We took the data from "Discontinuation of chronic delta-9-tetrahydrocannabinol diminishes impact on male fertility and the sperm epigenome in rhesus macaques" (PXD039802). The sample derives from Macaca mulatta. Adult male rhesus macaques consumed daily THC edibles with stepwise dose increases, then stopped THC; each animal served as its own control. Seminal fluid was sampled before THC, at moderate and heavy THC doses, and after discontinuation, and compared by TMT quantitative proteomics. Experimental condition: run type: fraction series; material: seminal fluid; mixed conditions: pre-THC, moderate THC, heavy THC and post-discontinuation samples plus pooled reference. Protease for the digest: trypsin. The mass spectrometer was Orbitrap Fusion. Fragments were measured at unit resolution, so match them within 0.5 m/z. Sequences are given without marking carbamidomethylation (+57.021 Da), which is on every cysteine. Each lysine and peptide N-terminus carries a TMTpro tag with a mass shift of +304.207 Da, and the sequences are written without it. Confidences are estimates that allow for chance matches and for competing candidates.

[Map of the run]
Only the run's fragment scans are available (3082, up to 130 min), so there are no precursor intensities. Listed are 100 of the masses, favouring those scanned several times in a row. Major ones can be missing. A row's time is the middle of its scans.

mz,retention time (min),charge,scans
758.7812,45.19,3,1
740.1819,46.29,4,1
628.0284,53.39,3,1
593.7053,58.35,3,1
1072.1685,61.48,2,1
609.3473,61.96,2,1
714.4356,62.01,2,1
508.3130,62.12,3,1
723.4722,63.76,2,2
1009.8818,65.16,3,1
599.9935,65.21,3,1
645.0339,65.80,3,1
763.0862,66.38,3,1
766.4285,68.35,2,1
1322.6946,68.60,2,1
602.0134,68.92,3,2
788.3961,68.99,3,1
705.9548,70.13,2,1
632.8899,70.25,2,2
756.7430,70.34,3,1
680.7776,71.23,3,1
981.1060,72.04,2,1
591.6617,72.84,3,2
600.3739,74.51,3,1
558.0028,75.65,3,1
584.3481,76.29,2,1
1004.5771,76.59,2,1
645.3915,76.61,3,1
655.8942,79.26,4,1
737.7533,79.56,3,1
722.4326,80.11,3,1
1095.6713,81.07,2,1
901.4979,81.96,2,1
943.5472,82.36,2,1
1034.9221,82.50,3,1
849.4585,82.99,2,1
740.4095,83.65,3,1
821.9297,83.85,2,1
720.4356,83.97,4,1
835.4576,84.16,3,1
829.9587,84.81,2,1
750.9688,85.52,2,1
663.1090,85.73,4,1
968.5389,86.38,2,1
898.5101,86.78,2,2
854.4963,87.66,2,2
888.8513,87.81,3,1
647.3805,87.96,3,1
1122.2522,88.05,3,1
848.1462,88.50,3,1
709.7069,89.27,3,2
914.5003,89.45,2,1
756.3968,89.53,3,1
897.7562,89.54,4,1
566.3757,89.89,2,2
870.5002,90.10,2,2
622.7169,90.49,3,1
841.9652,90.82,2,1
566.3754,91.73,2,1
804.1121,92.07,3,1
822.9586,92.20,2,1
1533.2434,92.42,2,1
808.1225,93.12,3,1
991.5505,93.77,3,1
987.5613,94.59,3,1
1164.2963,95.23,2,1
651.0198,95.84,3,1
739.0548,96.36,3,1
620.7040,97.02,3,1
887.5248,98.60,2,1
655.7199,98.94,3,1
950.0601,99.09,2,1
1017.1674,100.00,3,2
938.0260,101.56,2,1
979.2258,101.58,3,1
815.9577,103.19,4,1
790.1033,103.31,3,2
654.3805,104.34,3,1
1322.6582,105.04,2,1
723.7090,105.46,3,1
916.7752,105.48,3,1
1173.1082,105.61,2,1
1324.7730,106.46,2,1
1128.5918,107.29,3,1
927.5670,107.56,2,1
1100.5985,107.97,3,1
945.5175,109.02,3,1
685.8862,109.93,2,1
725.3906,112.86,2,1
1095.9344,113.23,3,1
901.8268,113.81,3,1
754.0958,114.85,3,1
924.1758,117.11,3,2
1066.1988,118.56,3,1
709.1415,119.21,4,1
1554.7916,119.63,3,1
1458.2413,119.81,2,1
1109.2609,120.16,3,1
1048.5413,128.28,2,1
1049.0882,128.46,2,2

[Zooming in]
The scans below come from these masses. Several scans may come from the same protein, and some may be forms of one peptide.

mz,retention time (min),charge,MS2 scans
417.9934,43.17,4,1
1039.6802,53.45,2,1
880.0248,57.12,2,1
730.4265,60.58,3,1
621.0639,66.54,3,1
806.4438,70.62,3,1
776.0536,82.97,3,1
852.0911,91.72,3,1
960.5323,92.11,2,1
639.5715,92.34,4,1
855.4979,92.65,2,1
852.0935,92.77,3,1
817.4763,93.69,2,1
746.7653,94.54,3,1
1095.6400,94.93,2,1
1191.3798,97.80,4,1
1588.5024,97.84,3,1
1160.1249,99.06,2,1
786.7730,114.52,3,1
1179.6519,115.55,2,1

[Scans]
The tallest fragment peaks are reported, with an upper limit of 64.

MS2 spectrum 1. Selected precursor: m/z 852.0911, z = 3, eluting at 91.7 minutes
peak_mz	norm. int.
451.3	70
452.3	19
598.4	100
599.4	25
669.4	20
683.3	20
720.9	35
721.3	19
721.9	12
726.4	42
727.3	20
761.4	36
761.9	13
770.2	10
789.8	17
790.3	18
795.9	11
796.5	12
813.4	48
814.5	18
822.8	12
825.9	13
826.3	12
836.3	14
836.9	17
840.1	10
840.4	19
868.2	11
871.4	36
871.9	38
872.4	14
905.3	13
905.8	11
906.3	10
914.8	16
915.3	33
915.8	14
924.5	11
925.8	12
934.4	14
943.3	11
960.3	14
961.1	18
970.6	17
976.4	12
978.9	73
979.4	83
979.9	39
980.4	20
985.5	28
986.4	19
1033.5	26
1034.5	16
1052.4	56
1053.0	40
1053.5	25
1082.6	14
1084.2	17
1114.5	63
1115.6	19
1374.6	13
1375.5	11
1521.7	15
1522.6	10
Fragment matches:
451.3,y1
452.3,y1 isotope
598.4,y2
599.4,y2 isotope
669.4,y3
683.3,b3
720.9,y10^2+
726.4,y4
727.3,y4 isotope
761.4,b10^2+
770.2,b4
790.3,b11^2+
813.4,y5
814.5,y5 isotope
871.9,b12^2+
905.8,b13-18^2+
915.3,b13^2+
934.4,b14-18^2+
943.3,b14^2+
976.4,y6
979.4,b15^2+
985.5,b6
986.4,b6 isotope
1033.5,y7
1034.5,y7 isotope
1052.4,b16^2+
1114.5,b7
1115.6,b7 isotope
1374.6,b9
1375.5,b9 isotope
1521.7,b10
1522.6,b10 isotope
Peptide candidates:
- CAFSSQEPYFGYSGAFK 99%

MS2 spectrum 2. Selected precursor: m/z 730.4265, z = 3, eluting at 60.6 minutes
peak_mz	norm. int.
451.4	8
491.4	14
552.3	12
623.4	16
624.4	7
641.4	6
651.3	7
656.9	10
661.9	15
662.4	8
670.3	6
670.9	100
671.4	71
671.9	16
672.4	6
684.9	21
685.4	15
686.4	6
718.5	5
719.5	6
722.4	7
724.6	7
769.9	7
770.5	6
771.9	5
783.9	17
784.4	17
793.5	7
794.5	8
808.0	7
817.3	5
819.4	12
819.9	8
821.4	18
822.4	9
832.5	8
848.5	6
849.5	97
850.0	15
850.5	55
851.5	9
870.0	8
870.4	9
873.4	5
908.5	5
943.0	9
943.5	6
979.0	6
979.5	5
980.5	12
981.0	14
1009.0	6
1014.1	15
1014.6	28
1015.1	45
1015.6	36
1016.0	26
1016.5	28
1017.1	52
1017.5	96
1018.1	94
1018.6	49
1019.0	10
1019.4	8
Fragment matches:
451.4,y1
491.4,b1
552.3,y2
623.4,y3
624.4,y3 isotope
641.4,y6^2+
651.3,b2
661.9,b6-18^2+
670.9,b6^2+
684.9,y7^2+
719.5,b7^2+
722.4,b3
769.9,y9^2+
784.4,b8^2+
819.4,b9^2+
821.4,b4
822.4,b4 isotope
849.5,y5
850.0,y10^2+
870.4,b10^2+
908.5,b5
Peptide candidates:
- WCAVSKPEATK 99%

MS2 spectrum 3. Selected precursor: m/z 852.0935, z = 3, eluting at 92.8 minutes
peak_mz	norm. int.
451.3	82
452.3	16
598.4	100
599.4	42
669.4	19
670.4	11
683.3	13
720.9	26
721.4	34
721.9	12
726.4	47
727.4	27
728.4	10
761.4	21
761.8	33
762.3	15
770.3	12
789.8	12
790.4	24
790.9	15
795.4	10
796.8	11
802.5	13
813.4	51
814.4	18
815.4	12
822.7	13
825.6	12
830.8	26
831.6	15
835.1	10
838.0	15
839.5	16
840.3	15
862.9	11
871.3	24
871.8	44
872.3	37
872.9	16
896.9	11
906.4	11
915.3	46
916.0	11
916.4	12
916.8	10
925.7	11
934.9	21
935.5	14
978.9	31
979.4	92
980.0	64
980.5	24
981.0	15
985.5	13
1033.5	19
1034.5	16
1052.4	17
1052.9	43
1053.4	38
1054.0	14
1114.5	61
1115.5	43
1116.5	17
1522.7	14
Same precursor as scan 1. Shared peaks include that scan's b15^2+, y1, y2, y3, y4, y5, y7 and y10^2+.
Fragment matches:
451.3,y1
452.3,y1 isotope
598.4,y2
599.4,y2 isotope
669.4,y3
670.4,y3 isotope
683.3,b3
721.4,y10^2+
726.4,y4
727.4,y4 isotope
761.8,b10^2+
770.3,b4
790.4,b11^2+
813.4,y5
814.4,y5 isotope
839.5,b5-18
871.8,b12^2+
915.3,b13^2+
979.4,b15^2+
985.5,b6
1033.5,y7
1034.5,y7 isotope
1052.9,b16^2+
1114.5,b7
1115.5,b7 isotope
Peptide candidates:
- CAFSSQEPYFGYSGAFK 99%

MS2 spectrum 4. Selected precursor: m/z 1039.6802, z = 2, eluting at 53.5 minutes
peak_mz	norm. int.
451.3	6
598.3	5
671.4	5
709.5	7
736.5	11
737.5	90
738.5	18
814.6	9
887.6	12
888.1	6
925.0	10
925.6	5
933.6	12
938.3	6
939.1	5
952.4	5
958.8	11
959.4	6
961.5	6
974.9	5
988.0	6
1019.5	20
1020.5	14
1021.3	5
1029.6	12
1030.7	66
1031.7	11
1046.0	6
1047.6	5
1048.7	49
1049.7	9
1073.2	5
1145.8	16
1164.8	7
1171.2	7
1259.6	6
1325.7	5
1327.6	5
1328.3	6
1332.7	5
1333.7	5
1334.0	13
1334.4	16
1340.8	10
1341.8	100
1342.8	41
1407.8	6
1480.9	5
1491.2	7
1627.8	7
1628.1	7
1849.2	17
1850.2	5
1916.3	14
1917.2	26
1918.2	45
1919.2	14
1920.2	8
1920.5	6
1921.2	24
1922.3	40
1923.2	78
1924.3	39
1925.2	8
Fragment matches:
451.3,y1
598.3,y2
671.4,y6^2+
709.5,a1
737.5,b1
738.5,b1 isotope
814.6,b6^2+
933.6,b3
1048.7,b4
1049.7,b4 isotope
1145.8,y4
1341.8,y6
1342.8,y6 isotope
1480.9,b5
1628.1,b6
Peptide candidates:
- KPVDKFK 95%

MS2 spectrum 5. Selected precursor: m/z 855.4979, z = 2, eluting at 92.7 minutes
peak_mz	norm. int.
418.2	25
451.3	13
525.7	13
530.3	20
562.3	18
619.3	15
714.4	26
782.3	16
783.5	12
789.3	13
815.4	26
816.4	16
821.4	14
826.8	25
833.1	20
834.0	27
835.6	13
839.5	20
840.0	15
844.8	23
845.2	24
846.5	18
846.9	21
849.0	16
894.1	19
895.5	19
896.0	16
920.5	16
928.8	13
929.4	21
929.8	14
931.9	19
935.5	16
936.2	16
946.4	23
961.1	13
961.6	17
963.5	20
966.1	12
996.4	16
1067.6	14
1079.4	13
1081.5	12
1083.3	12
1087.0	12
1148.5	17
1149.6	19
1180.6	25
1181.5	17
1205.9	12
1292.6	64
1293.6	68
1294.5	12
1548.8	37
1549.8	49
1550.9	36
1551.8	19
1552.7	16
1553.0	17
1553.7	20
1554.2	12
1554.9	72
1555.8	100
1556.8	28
Fragment matches:
418.2,b1
530.3,y4
562.3,b3
619.3,b4
714.4,y6
782.3,b5
815.4,y7
816.4,y7 isotope
846.5,precursor-18^2+
895.5,b6
996.4,b7
1067.6,b8
1148.5,y10
1180.6,b9
1181.5,b9 isotope
1292.6,y12
Peptide candidates:
- LGSGYLTAIQNLR 99%

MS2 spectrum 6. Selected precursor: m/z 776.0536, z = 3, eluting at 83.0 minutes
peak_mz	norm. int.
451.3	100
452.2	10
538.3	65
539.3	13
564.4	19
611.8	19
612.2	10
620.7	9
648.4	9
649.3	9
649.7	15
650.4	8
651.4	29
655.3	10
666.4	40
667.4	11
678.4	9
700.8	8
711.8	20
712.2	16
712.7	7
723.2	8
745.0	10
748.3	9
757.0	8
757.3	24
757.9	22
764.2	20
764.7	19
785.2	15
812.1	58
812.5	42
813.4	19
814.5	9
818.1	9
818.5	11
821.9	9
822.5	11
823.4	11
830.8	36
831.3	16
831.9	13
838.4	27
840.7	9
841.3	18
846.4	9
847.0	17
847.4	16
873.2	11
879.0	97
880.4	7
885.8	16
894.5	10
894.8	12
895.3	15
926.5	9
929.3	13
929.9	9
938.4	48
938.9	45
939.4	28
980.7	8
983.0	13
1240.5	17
Fragment matches:
451.3,y1
452.2,y1 isotope
538.3,y2
539.3,y2 isotope
611.8,b9-18^2+
620.7,b9^2+
648.4,y3-18
649.3,y3-17
666.4,y3
667.4,y3 isotope
678.4,b4
700.8,b10^2+
745.0,y10^2+
757.3,b11^2+
813.4,y4
814.5,y4 isotope
821.9,b12-18^2+
830.8,b12^2+
838.4,b5
894.8,b13^2+
938.4,b14^2+
1240.5,b9
Peptide candidates:
- NGSDCPGTFCLFQSK 99%

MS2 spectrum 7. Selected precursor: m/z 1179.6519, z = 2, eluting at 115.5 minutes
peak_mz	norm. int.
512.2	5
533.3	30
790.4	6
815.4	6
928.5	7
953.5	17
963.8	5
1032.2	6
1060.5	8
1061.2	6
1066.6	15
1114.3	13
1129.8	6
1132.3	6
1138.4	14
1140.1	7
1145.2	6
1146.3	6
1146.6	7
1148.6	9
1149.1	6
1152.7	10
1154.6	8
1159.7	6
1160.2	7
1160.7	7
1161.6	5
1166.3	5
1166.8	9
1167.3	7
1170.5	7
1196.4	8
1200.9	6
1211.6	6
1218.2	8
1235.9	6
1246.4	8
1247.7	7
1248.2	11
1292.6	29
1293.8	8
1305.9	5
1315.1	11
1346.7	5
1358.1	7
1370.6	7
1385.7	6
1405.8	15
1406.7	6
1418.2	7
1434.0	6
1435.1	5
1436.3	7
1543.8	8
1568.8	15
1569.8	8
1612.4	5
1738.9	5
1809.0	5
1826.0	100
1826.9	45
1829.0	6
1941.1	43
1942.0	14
Relative to scan 5, the neutral mass is about 648.31 Da heavier. The peaks in common include that scan's y7, y10 and y12. Shifted by that mass: scan 5's b1 to 1066.6 (b7 here), b6 to 1543.8 (b12 here), b9 to 1829.0 (b15 here).
Fragment matches:
533.3,b2
790.4,b5
815.4,y7
928.5,y8
953.5,b6
1066.6,b7
1148.6,y10
1170.5,precursor-18^2+
1292.6,y12
1293.8,y12 isotope
1405.8,y13
1406.7,y13 isotope
1543.8,b12
1568.8,y14
1569.8,y14 isotope
1738.9,y16
1809.0,y17-17
1826.0,y17
1826.9,y17 isotope
1829.0,b15
1941.1,y18
1942.0,y18 isotope
Peptide candidates:
- IDSGLYLGSGYLTAIQNLR 99%

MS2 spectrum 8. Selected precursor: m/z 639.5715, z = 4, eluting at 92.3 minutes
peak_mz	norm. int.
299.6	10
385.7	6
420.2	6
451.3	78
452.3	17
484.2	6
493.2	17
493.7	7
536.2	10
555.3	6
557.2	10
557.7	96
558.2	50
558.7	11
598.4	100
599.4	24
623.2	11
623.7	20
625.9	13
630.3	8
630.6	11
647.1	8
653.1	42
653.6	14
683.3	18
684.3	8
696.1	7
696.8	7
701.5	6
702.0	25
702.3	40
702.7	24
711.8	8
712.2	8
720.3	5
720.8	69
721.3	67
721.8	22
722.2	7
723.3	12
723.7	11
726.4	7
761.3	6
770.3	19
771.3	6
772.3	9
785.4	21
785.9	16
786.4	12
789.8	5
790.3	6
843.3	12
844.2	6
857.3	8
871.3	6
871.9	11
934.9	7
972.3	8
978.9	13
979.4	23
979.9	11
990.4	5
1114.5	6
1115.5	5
Fragment matches:
299.6,y2^2+
451.3,y1
452.3,y1 isotope
536.2,b2
557.7,b7^2+
598.4,y2
599.4,y2 isotope
683.3,b3
684.3,b3 isotope
720.8,y10^2+
726.4,y4
761.3,b10^2+
770.3,b4
771.3,b4 isotope
785.4,y11^2+
789.8,b11^2+
857.3,b5
871.3,b12^2+
979.4,b15^2+
1114.5,b7
Peptide candidates:
- CAFSSQEPYFGYSGAFK via the M+1 peak 99%

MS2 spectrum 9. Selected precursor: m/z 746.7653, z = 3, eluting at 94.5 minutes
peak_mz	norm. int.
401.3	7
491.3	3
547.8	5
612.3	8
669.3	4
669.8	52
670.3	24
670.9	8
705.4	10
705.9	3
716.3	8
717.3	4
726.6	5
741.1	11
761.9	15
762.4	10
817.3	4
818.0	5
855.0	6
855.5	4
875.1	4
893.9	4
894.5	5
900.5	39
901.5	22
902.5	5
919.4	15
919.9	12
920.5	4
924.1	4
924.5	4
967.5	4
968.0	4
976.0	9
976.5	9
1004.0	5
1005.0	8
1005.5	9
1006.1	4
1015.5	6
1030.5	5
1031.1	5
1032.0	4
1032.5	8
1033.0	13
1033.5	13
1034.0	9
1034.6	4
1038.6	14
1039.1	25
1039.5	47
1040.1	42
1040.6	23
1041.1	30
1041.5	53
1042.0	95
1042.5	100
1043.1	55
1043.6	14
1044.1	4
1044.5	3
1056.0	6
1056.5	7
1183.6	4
Fragment matches:
401.3,y3
491.3,b2
612.3,b6^2+
669.8,b7^2+
705.4,b8^2+
716.3,y5
717.3,y5 isotope
741.1,precursor-18^3+
761.9,b9^2+
855.0,b10^2+
900.5,y7
901.5,y7 isotope
919.4,b11^2+
924.1,y13^2+
976.5,b12^2+
1015.5,y8
1033.0,b13^2+
Peptide candidates:
- SVNGKEDAIWELLR 99%

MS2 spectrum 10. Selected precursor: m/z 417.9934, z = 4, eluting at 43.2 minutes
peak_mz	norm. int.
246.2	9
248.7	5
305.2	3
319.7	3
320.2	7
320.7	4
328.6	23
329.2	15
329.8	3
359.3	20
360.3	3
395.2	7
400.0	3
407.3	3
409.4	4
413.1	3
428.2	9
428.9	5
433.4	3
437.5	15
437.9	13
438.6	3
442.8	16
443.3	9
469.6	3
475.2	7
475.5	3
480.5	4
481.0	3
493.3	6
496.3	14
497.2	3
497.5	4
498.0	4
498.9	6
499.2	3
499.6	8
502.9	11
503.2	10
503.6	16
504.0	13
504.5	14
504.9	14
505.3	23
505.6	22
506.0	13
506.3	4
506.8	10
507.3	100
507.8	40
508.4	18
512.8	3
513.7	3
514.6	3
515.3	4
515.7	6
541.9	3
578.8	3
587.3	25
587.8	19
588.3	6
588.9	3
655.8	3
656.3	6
Fragment matches:
246.2,y2
328.6,y5^2+
359.3,y3
360.3,y3 isotope
442.8,b2^2+
496.3,y4
497.2,y4 isotope
507.3,b3^2+
587.3,b4^2+
656.3,y5
Peptide candidates:
- FKECHLAR 99%

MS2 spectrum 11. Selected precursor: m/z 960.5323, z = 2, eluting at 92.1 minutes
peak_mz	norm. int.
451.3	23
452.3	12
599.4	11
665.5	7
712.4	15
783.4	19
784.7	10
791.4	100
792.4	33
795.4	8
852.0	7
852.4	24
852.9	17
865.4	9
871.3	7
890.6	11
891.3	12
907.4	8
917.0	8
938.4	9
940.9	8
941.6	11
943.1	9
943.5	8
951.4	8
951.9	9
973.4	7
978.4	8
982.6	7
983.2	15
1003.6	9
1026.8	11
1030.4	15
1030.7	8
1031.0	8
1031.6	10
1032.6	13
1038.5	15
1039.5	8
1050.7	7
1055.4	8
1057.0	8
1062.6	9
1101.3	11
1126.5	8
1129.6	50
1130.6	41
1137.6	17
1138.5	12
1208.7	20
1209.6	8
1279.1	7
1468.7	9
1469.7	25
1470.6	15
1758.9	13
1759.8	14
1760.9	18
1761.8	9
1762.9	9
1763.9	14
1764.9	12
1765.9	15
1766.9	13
Fragment matches:
451.3,y1
452.3,b1
599.4,b2
712.4,b3
783.4,b4
791.4,y5
792.4,y5 isotope
852.4,b5-18
890.6,y6
951.4,precursor-18^2+
1030.4,b6
1050.7,y7
1129.6,b7
1130.6,b7 isotope
1137.6,y8
1138.5,y8 isotope
1208.7,y9 or b8-18
1468.7,y11
1469.7,b11
1470.6,b11 isotope
Peptide candidates:
- FFLASCVPGADK 99%

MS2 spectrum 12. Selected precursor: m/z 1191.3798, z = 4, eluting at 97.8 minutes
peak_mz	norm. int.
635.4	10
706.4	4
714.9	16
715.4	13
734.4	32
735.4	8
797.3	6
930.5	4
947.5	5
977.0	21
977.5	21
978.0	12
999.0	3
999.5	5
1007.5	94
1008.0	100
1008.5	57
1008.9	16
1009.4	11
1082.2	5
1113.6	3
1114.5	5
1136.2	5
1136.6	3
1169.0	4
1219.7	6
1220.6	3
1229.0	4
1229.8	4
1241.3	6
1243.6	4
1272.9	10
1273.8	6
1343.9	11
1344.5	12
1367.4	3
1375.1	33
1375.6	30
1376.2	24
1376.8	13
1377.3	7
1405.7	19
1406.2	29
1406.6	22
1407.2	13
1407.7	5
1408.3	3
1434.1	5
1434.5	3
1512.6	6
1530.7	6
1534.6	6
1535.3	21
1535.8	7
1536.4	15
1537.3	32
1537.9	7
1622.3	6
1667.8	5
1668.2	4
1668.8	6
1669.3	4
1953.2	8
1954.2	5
Fragment matches:
635.4,b3
714.9,y13^2+
734.4,b4
735.4,b4 isotope
947.5,y9
977.5,b12^2+
1008.0,y18^2+
1113.6,y20^2+
1114.5,b8
1136.2,y28^3+
1229.0,y23^2+
1243.6,b9
1272.9,y12 or b29^3+
1343.9,y34^3+
1375.1,b20^2+
1406.2,y26^2+
1667.8,b25^2+
1953.2,b12
1954.2,b12 isotope
Peptide candidates:
- CGLVPVLAENYKPQQSSGPDPNCVDRPVEGYLAVAVVR 90%

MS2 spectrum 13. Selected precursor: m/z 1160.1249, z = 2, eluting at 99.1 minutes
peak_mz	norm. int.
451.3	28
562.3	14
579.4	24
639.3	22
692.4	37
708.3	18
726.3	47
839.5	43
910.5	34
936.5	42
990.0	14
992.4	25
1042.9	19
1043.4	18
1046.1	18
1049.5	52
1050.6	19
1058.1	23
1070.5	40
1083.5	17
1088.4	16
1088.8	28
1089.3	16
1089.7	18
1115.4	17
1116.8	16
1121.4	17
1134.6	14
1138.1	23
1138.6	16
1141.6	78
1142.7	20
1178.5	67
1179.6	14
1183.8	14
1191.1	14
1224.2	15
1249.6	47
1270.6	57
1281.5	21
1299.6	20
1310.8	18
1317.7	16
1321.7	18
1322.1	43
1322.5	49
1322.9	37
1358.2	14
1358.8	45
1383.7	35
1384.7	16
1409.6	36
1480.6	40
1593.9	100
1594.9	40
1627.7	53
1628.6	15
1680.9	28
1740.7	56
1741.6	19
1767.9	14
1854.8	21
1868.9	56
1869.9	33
Fragment matches:
451.3,y1
562.3,y2-17
579.4,y2
639.3,b3
692.4,y3
708.3,b4-18
726.3,b4
839.5,y4
910.5,y5
936.5,b6
1049.5,b7
1050.6,b7 isotope
1070.5,y6
1141.6,y7
1142.7,y7 isotope
1178.5,b8
1179.6,b8 isotope
1249.6,b9
1270.6,y8
1383.7,y9
1384.7,y9 isotope
1409.6,b10
1480.6,b11
1593.9,y11
1594.9,y11 isotope
1627.7,b12
1628.6,b12 isotope
1680.9,y12
1740.7,b13
1741.6,b13 isotope
1767.9,y13
1854.8,y14
1868.9,b14
1869.9,b14 isotope
Peptide candidates:
- CSSSPLLEACAFLQK 99%

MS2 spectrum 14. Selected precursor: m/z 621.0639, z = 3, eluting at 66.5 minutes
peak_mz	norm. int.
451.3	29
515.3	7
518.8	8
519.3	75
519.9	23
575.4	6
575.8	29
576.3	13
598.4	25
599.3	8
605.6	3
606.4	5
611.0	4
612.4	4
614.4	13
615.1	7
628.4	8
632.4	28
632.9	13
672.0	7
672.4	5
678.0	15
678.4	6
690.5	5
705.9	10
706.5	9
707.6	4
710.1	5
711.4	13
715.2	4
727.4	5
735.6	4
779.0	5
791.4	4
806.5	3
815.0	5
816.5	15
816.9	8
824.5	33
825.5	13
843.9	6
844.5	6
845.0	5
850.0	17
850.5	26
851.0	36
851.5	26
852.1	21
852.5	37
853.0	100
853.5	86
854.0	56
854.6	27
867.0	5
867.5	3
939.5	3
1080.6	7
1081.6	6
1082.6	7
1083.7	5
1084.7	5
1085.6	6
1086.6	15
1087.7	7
Fragment matches:
451.3,y1
519.3,b4^2+
575.8,b5^2+
598.4,y2
599.3,y2 isotope
632.4,b6^2+
705.9,b7^2+
711.4,y3
824.5,y4
825.5,y4 isotope
939.5,y5
Peptide candidates:
- GQKDLLFK 98%

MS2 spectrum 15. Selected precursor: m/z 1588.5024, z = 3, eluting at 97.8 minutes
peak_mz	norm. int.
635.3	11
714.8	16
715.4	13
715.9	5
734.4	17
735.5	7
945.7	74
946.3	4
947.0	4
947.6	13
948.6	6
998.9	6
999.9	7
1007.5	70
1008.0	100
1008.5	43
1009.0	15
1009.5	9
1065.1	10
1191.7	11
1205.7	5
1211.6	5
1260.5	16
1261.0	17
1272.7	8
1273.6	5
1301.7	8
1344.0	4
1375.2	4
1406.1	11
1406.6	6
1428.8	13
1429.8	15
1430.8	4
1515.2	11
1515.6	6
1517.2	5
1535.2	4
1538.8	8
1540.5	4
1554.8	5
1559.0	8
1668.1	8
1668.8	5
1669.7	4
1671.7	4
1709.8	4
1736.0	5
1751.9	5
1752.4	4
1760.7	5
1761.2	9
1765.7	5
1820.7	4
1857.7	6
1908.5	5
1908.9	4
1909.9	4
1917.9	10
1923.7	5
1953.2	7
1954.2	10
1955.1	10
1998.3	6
Fragment matches:
635.3,b3
714.8,y13^2+
734.4,b4
735.5,b4 isotope
947.6,y9
948.6,y9 isotope
1008.0,y18^2+
1272.7,y12
1273.6,y12 isotope
1375.2,b20^2+
1406.1,y26^2+
1428.8,y13
1429.8,y13 isotope
1668.8,b25^2+
1751.9,y29-18^2+
1761.2,y29^2+
1908.5,y32-18^2+
1917.9,y17 or y32^2+
1953.2,b12
1954.2,b12 isotope
Peptide candidates:
- CGLVPVLAENYKPQQSSGPDPN[Deamidated]CVDRPVEGYLAVAVVR 25%
- CGLVPVLAENYKPQQSSGPDPNCVDRPVEGYLAVAVVR via the M+1 peak 20%
- CGLVPVLAENYKPQQ[Deamidated]SSGPDPNCVDRPVEGYLAVAVVR 10%
- CGLVPVLAENYKPQ[Deamidated]QSSGPDPNCVDRPVEGYLAVAVVR 10%
- anything else 35%

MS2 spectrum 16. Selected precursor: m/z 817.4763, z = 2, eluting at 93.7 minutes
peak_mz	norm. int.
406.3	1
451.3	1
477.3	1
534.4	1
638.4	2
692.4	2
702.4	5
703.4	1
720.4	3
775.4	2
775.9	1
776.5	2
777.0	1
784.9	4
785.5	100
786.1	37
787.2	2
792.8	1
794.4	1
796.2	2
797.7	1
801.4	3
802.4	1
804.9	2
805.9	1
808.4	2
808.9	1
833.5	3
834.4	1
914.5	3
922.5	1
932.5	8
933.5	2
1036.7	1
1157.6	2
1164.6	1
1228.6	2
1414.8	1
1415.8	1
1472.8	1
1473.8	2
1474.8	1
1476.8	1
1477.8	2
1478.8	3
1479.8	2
Fragment matches:
720.4,b4
801.4,y7
802.4,y7 isotope
808.4,precursor-18^2+
833.5,b5
834.4,b5 isotope
932.5,b6
933.5,b6 isotope
1157.6,y10
1228.6,y11
Peptide candidates:
- TAGWIVPIGM[Oxidation]LR 85%
- anything else 15%

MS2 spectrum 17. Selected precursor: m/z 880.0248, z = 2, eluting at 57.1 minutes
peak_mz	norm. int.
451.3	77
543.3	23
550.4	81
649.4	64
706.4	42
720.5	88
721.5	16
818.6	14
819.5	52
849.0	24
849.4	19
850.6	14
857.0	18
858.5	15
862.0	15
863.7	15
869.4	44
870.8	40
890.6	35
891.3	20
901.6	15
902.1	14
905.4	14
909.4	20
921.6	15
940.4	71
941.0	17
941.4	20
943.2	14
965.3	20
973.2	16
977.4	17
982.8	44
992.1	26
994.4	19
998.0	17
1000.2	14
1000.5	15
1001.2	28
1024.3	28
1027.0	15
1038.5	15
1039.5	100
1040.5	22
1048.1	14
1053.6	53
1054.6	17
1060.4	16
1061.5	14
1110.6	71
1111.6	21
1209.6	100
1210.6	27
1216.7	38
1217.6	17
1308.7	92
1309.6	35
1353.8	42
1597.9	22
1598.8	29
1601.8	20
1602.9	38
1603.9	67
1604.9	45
Fragment matches:
451.3,y1
543.3,b2
550.4,y2
649.4,y3
706.4,b3
720.5,y4
721.5,y4 isotope
819.5,y5
869.4,b4
870.8,precursor-18^2+
890.6,y6
940.4,b5
1039.5,b6
1040.5,b6 isotope
1053.6,y7
1054.6,y7 isotope
1110.6,b7
1111.6,b7 isotope
1209.6,b8
1210.6,b8 isotope
1216.7,y8
1217.6,y8 isotope
1308.7,b9
1309.6,b9 isotope
1353.8,y9
Peptide candidates:
- THYYAVAVVK 99%

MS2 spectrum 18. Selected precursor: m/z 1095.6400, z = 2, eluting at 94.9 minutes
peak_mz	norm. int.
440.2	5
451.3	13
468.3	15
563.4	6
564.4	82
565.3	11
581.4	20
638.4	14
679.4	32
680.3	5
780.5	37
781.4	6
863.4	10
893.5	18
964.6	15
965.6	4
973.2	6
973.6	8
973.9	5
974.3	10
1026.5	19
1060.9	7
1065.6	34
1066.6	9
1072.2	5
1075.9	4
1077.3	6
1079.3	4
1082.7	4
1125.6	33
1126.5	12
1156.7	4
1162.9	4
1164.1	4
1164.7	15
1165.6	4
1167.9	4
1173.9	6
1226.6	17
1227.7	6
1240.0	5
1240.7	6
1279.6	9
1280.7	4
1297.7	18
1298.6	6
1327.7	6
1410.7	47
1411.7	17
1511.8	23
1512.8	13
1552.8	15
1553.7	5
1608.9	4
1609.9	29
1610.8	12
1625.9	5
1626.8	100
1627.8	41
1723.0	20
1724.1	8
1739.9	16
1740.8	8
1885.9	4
Fragment matches:
440.2,a1
451.3,y1
468.3,b1
563.4,b2-18
564.4,y2
565.3,y2 isotope
581.4,b2
638.4,b3
679.4,y3
680.3,y3 isotope
780.5,y4
781.4,y4 isotope
863.4,b5
893.5,y5
964.6,y6
965.6,y6 isotope
1026.5,b6
1065.6,y7
1066.6,y7 isotope
1125.6,b7
1126.5,b7 isotope
1164.7,y8
1165.6,y8 isotope
1226.6,b8
1227.7,b8 isotope
1279.6,b9-18
1297.7,b9
1298.6,b9 isotope
1327.7,y9
1410.7,b10
1411.7,b10 isotope
1511.8,b11
1512.8,b11 isotope
1552.8,y11
1553.7,y11 isotope
1608.9,b12-18
1609.9,y12
1610.8,y12 isotope
1626.8,b12
1627.8,b12 isotope
1723.0,y13
1724.1,y13 isotope
1739.9,b13
1740.8,b13 isotope
Peptide candidates:
- YLGPQYVTAITN[Deamidated]LK 99%

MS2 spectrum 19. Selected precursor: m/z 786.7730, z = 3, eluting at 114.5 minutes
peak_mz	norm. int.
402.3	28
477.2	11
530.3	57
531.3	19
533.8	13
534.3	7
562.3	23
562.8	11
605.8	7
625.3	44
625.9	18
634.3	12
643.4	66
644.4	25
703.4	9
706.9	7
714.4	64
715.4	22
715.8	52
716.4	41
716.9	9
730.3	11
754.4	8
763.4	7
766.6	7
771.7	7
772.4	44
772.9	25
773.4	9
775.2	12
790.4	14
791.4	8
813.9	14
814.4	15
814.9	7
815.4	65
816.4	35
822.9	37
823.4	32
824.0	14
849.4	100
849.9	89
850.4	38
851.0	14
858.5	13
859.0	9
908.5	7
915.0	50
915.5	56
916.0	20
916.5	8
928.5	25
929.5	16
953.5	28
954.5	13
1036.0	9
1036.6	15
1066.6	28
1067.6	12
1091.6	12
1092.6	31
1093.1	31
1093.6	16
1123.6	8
The same neutral mass as scan 7, at another charge. Shared peaks include scan 7's b5, b6, b7, y7 and y8.
Fragment matches:
402.3,y3
530.3,y4
531.3,y4 isotope
605.8,b9^2+
625.3,b10-18^2+ or y5-18
634.3,b10^2+
643.4,y5
644.4,y5 isotope
703.4,y13^2+
706.9,b11-18^2+
714.4,y6
715.4,y6 isotope
715.8,b11^2+
763.4,b12-18^2+
772.4,b12^2+
790.4,b5
791.4,b5 isotope
813.9,b13-18^2+
815.4,y7
816.4,y7 isotope
822.9,b13^2+
849.4,b14-18^2+
858.5,b14^2+
915.5,b15^2+
928.5,y8
929.5,y8 isotope
953.5,b6
954.5,b6 isotope
1036.0,b17^2+
1066.6,b7
1067.6,b7 isotope
1091.6,y9
1093.1,b18^2+
1123.6,b8
Peptide candidates:
- IDSGLYLGSGYLTAIQNLR 99%

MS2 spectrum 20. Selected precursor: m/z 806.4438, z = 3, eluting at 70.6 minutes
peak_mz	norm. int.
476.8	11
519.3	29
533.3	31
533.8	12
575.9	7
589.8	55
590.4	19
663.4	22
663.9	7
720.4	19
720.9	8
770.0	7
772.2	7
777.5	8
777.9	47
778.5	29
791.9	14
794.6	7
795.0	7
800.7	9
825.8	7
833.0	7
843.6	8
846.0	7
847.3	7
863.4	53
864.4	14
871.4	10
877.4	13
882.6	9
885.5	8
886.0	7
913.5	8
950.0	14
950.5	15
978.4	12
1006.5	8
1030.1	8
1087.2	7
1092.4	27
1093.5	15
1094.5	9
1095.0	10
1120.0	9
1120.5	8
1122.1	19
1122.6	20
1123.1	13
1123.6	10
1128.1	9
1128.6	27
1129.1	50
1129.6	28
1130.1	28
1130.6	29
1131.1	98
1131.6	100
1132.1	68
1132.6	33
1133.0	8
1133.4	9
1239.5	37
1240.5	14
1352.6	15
Fragment matches:
476.8,b3^2+
519.3,y4
533.3,b4^2+
589.8,b5^2+
663.4,b6^2+
720.4,b7^2+
777.9,b8^2+
800.7,precursor-18^3+
863.4,y7
864.4,y7 isotope
885.5,b10^2+
950.5,b11^2+
978.4,y8
1006.5,y14^2+
1030.1,b12^2+
1092.4,y9
1093.5,y9 isotope
1122.1,b14^2+
1239.5,y10
1240.5,y10 isotope
1352.6,y11
Peptide candidates:
- TKNLLFNDNTECLAR 99%

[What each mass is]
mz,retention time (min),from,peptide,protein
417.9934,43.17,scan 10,FKECHLAR,LTF
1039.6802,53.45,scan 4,KPVDKFK,LTF
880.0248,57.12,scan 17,THYYAVAVVK,LTF
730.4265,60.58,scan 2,WCAVSKPEATK,LTF
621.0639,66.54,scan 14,GQKDLLFK,LTF
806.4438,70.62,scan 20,TKNLLFNDNTECLAR,LTF
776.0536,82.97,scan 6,NGSDCPGTFCLFQSK,LTF
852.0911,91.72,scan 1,CAFSSQEPYFGYSGAFK,LTF
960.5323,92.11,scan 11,FFLASCVPGADK,LTF
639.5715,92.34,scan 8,CAFSSQEPYFGYSGAFK via the M+1 peak,LTF
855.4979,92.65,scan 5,LGSGYLTAIQNLR,LTF
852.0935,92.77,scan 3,CAFSSQEPYFGYSGAFK,LTF
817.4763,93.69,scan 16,TAGWIVPIGM[Oxidation]LR,LTF
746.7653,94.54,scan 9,SVNGKEDAIWELLR,LTF
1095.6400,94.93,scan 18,YLGPQYVTAITN[Deamidated]LK,LTF
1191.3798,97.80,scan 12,CGLVPVLAENYKPQQSSGPDPNCVDRPVEGYLAVAVVR,LTF
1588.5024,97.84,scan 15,CGLVPVLAENYKPQQSSGPDPN[Deamidated]CVDRPVEGYLAVAVVR (only a guess),"LTF, if the peptide is right"
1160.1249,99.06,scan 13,CSSSPLLEACAFLQK,LTF
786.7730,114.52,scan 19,IDSGLYLGSGYLTAIQNLR,LTF
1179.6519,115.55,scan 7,IDSGLYLGSGYLTAIQNLR,LTF

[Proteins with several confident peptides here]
- Scans 1, 2, 3, 4, 5, 6, 7, 8, 9, 10, 11, 12, 13, 14, 16, 17, 18, 19 and 20: 16 peptides of Lactotransferrin (LTF, F7BYZ5). These scans cover residues 27-37, 109-118, 141-152, 171-182, 200-216, 256-268, 278-291, 350-357, 370-388, 461-498, 679-708, 718-731 and 733-747 of its 747 residues. Scan 15 may belong here too.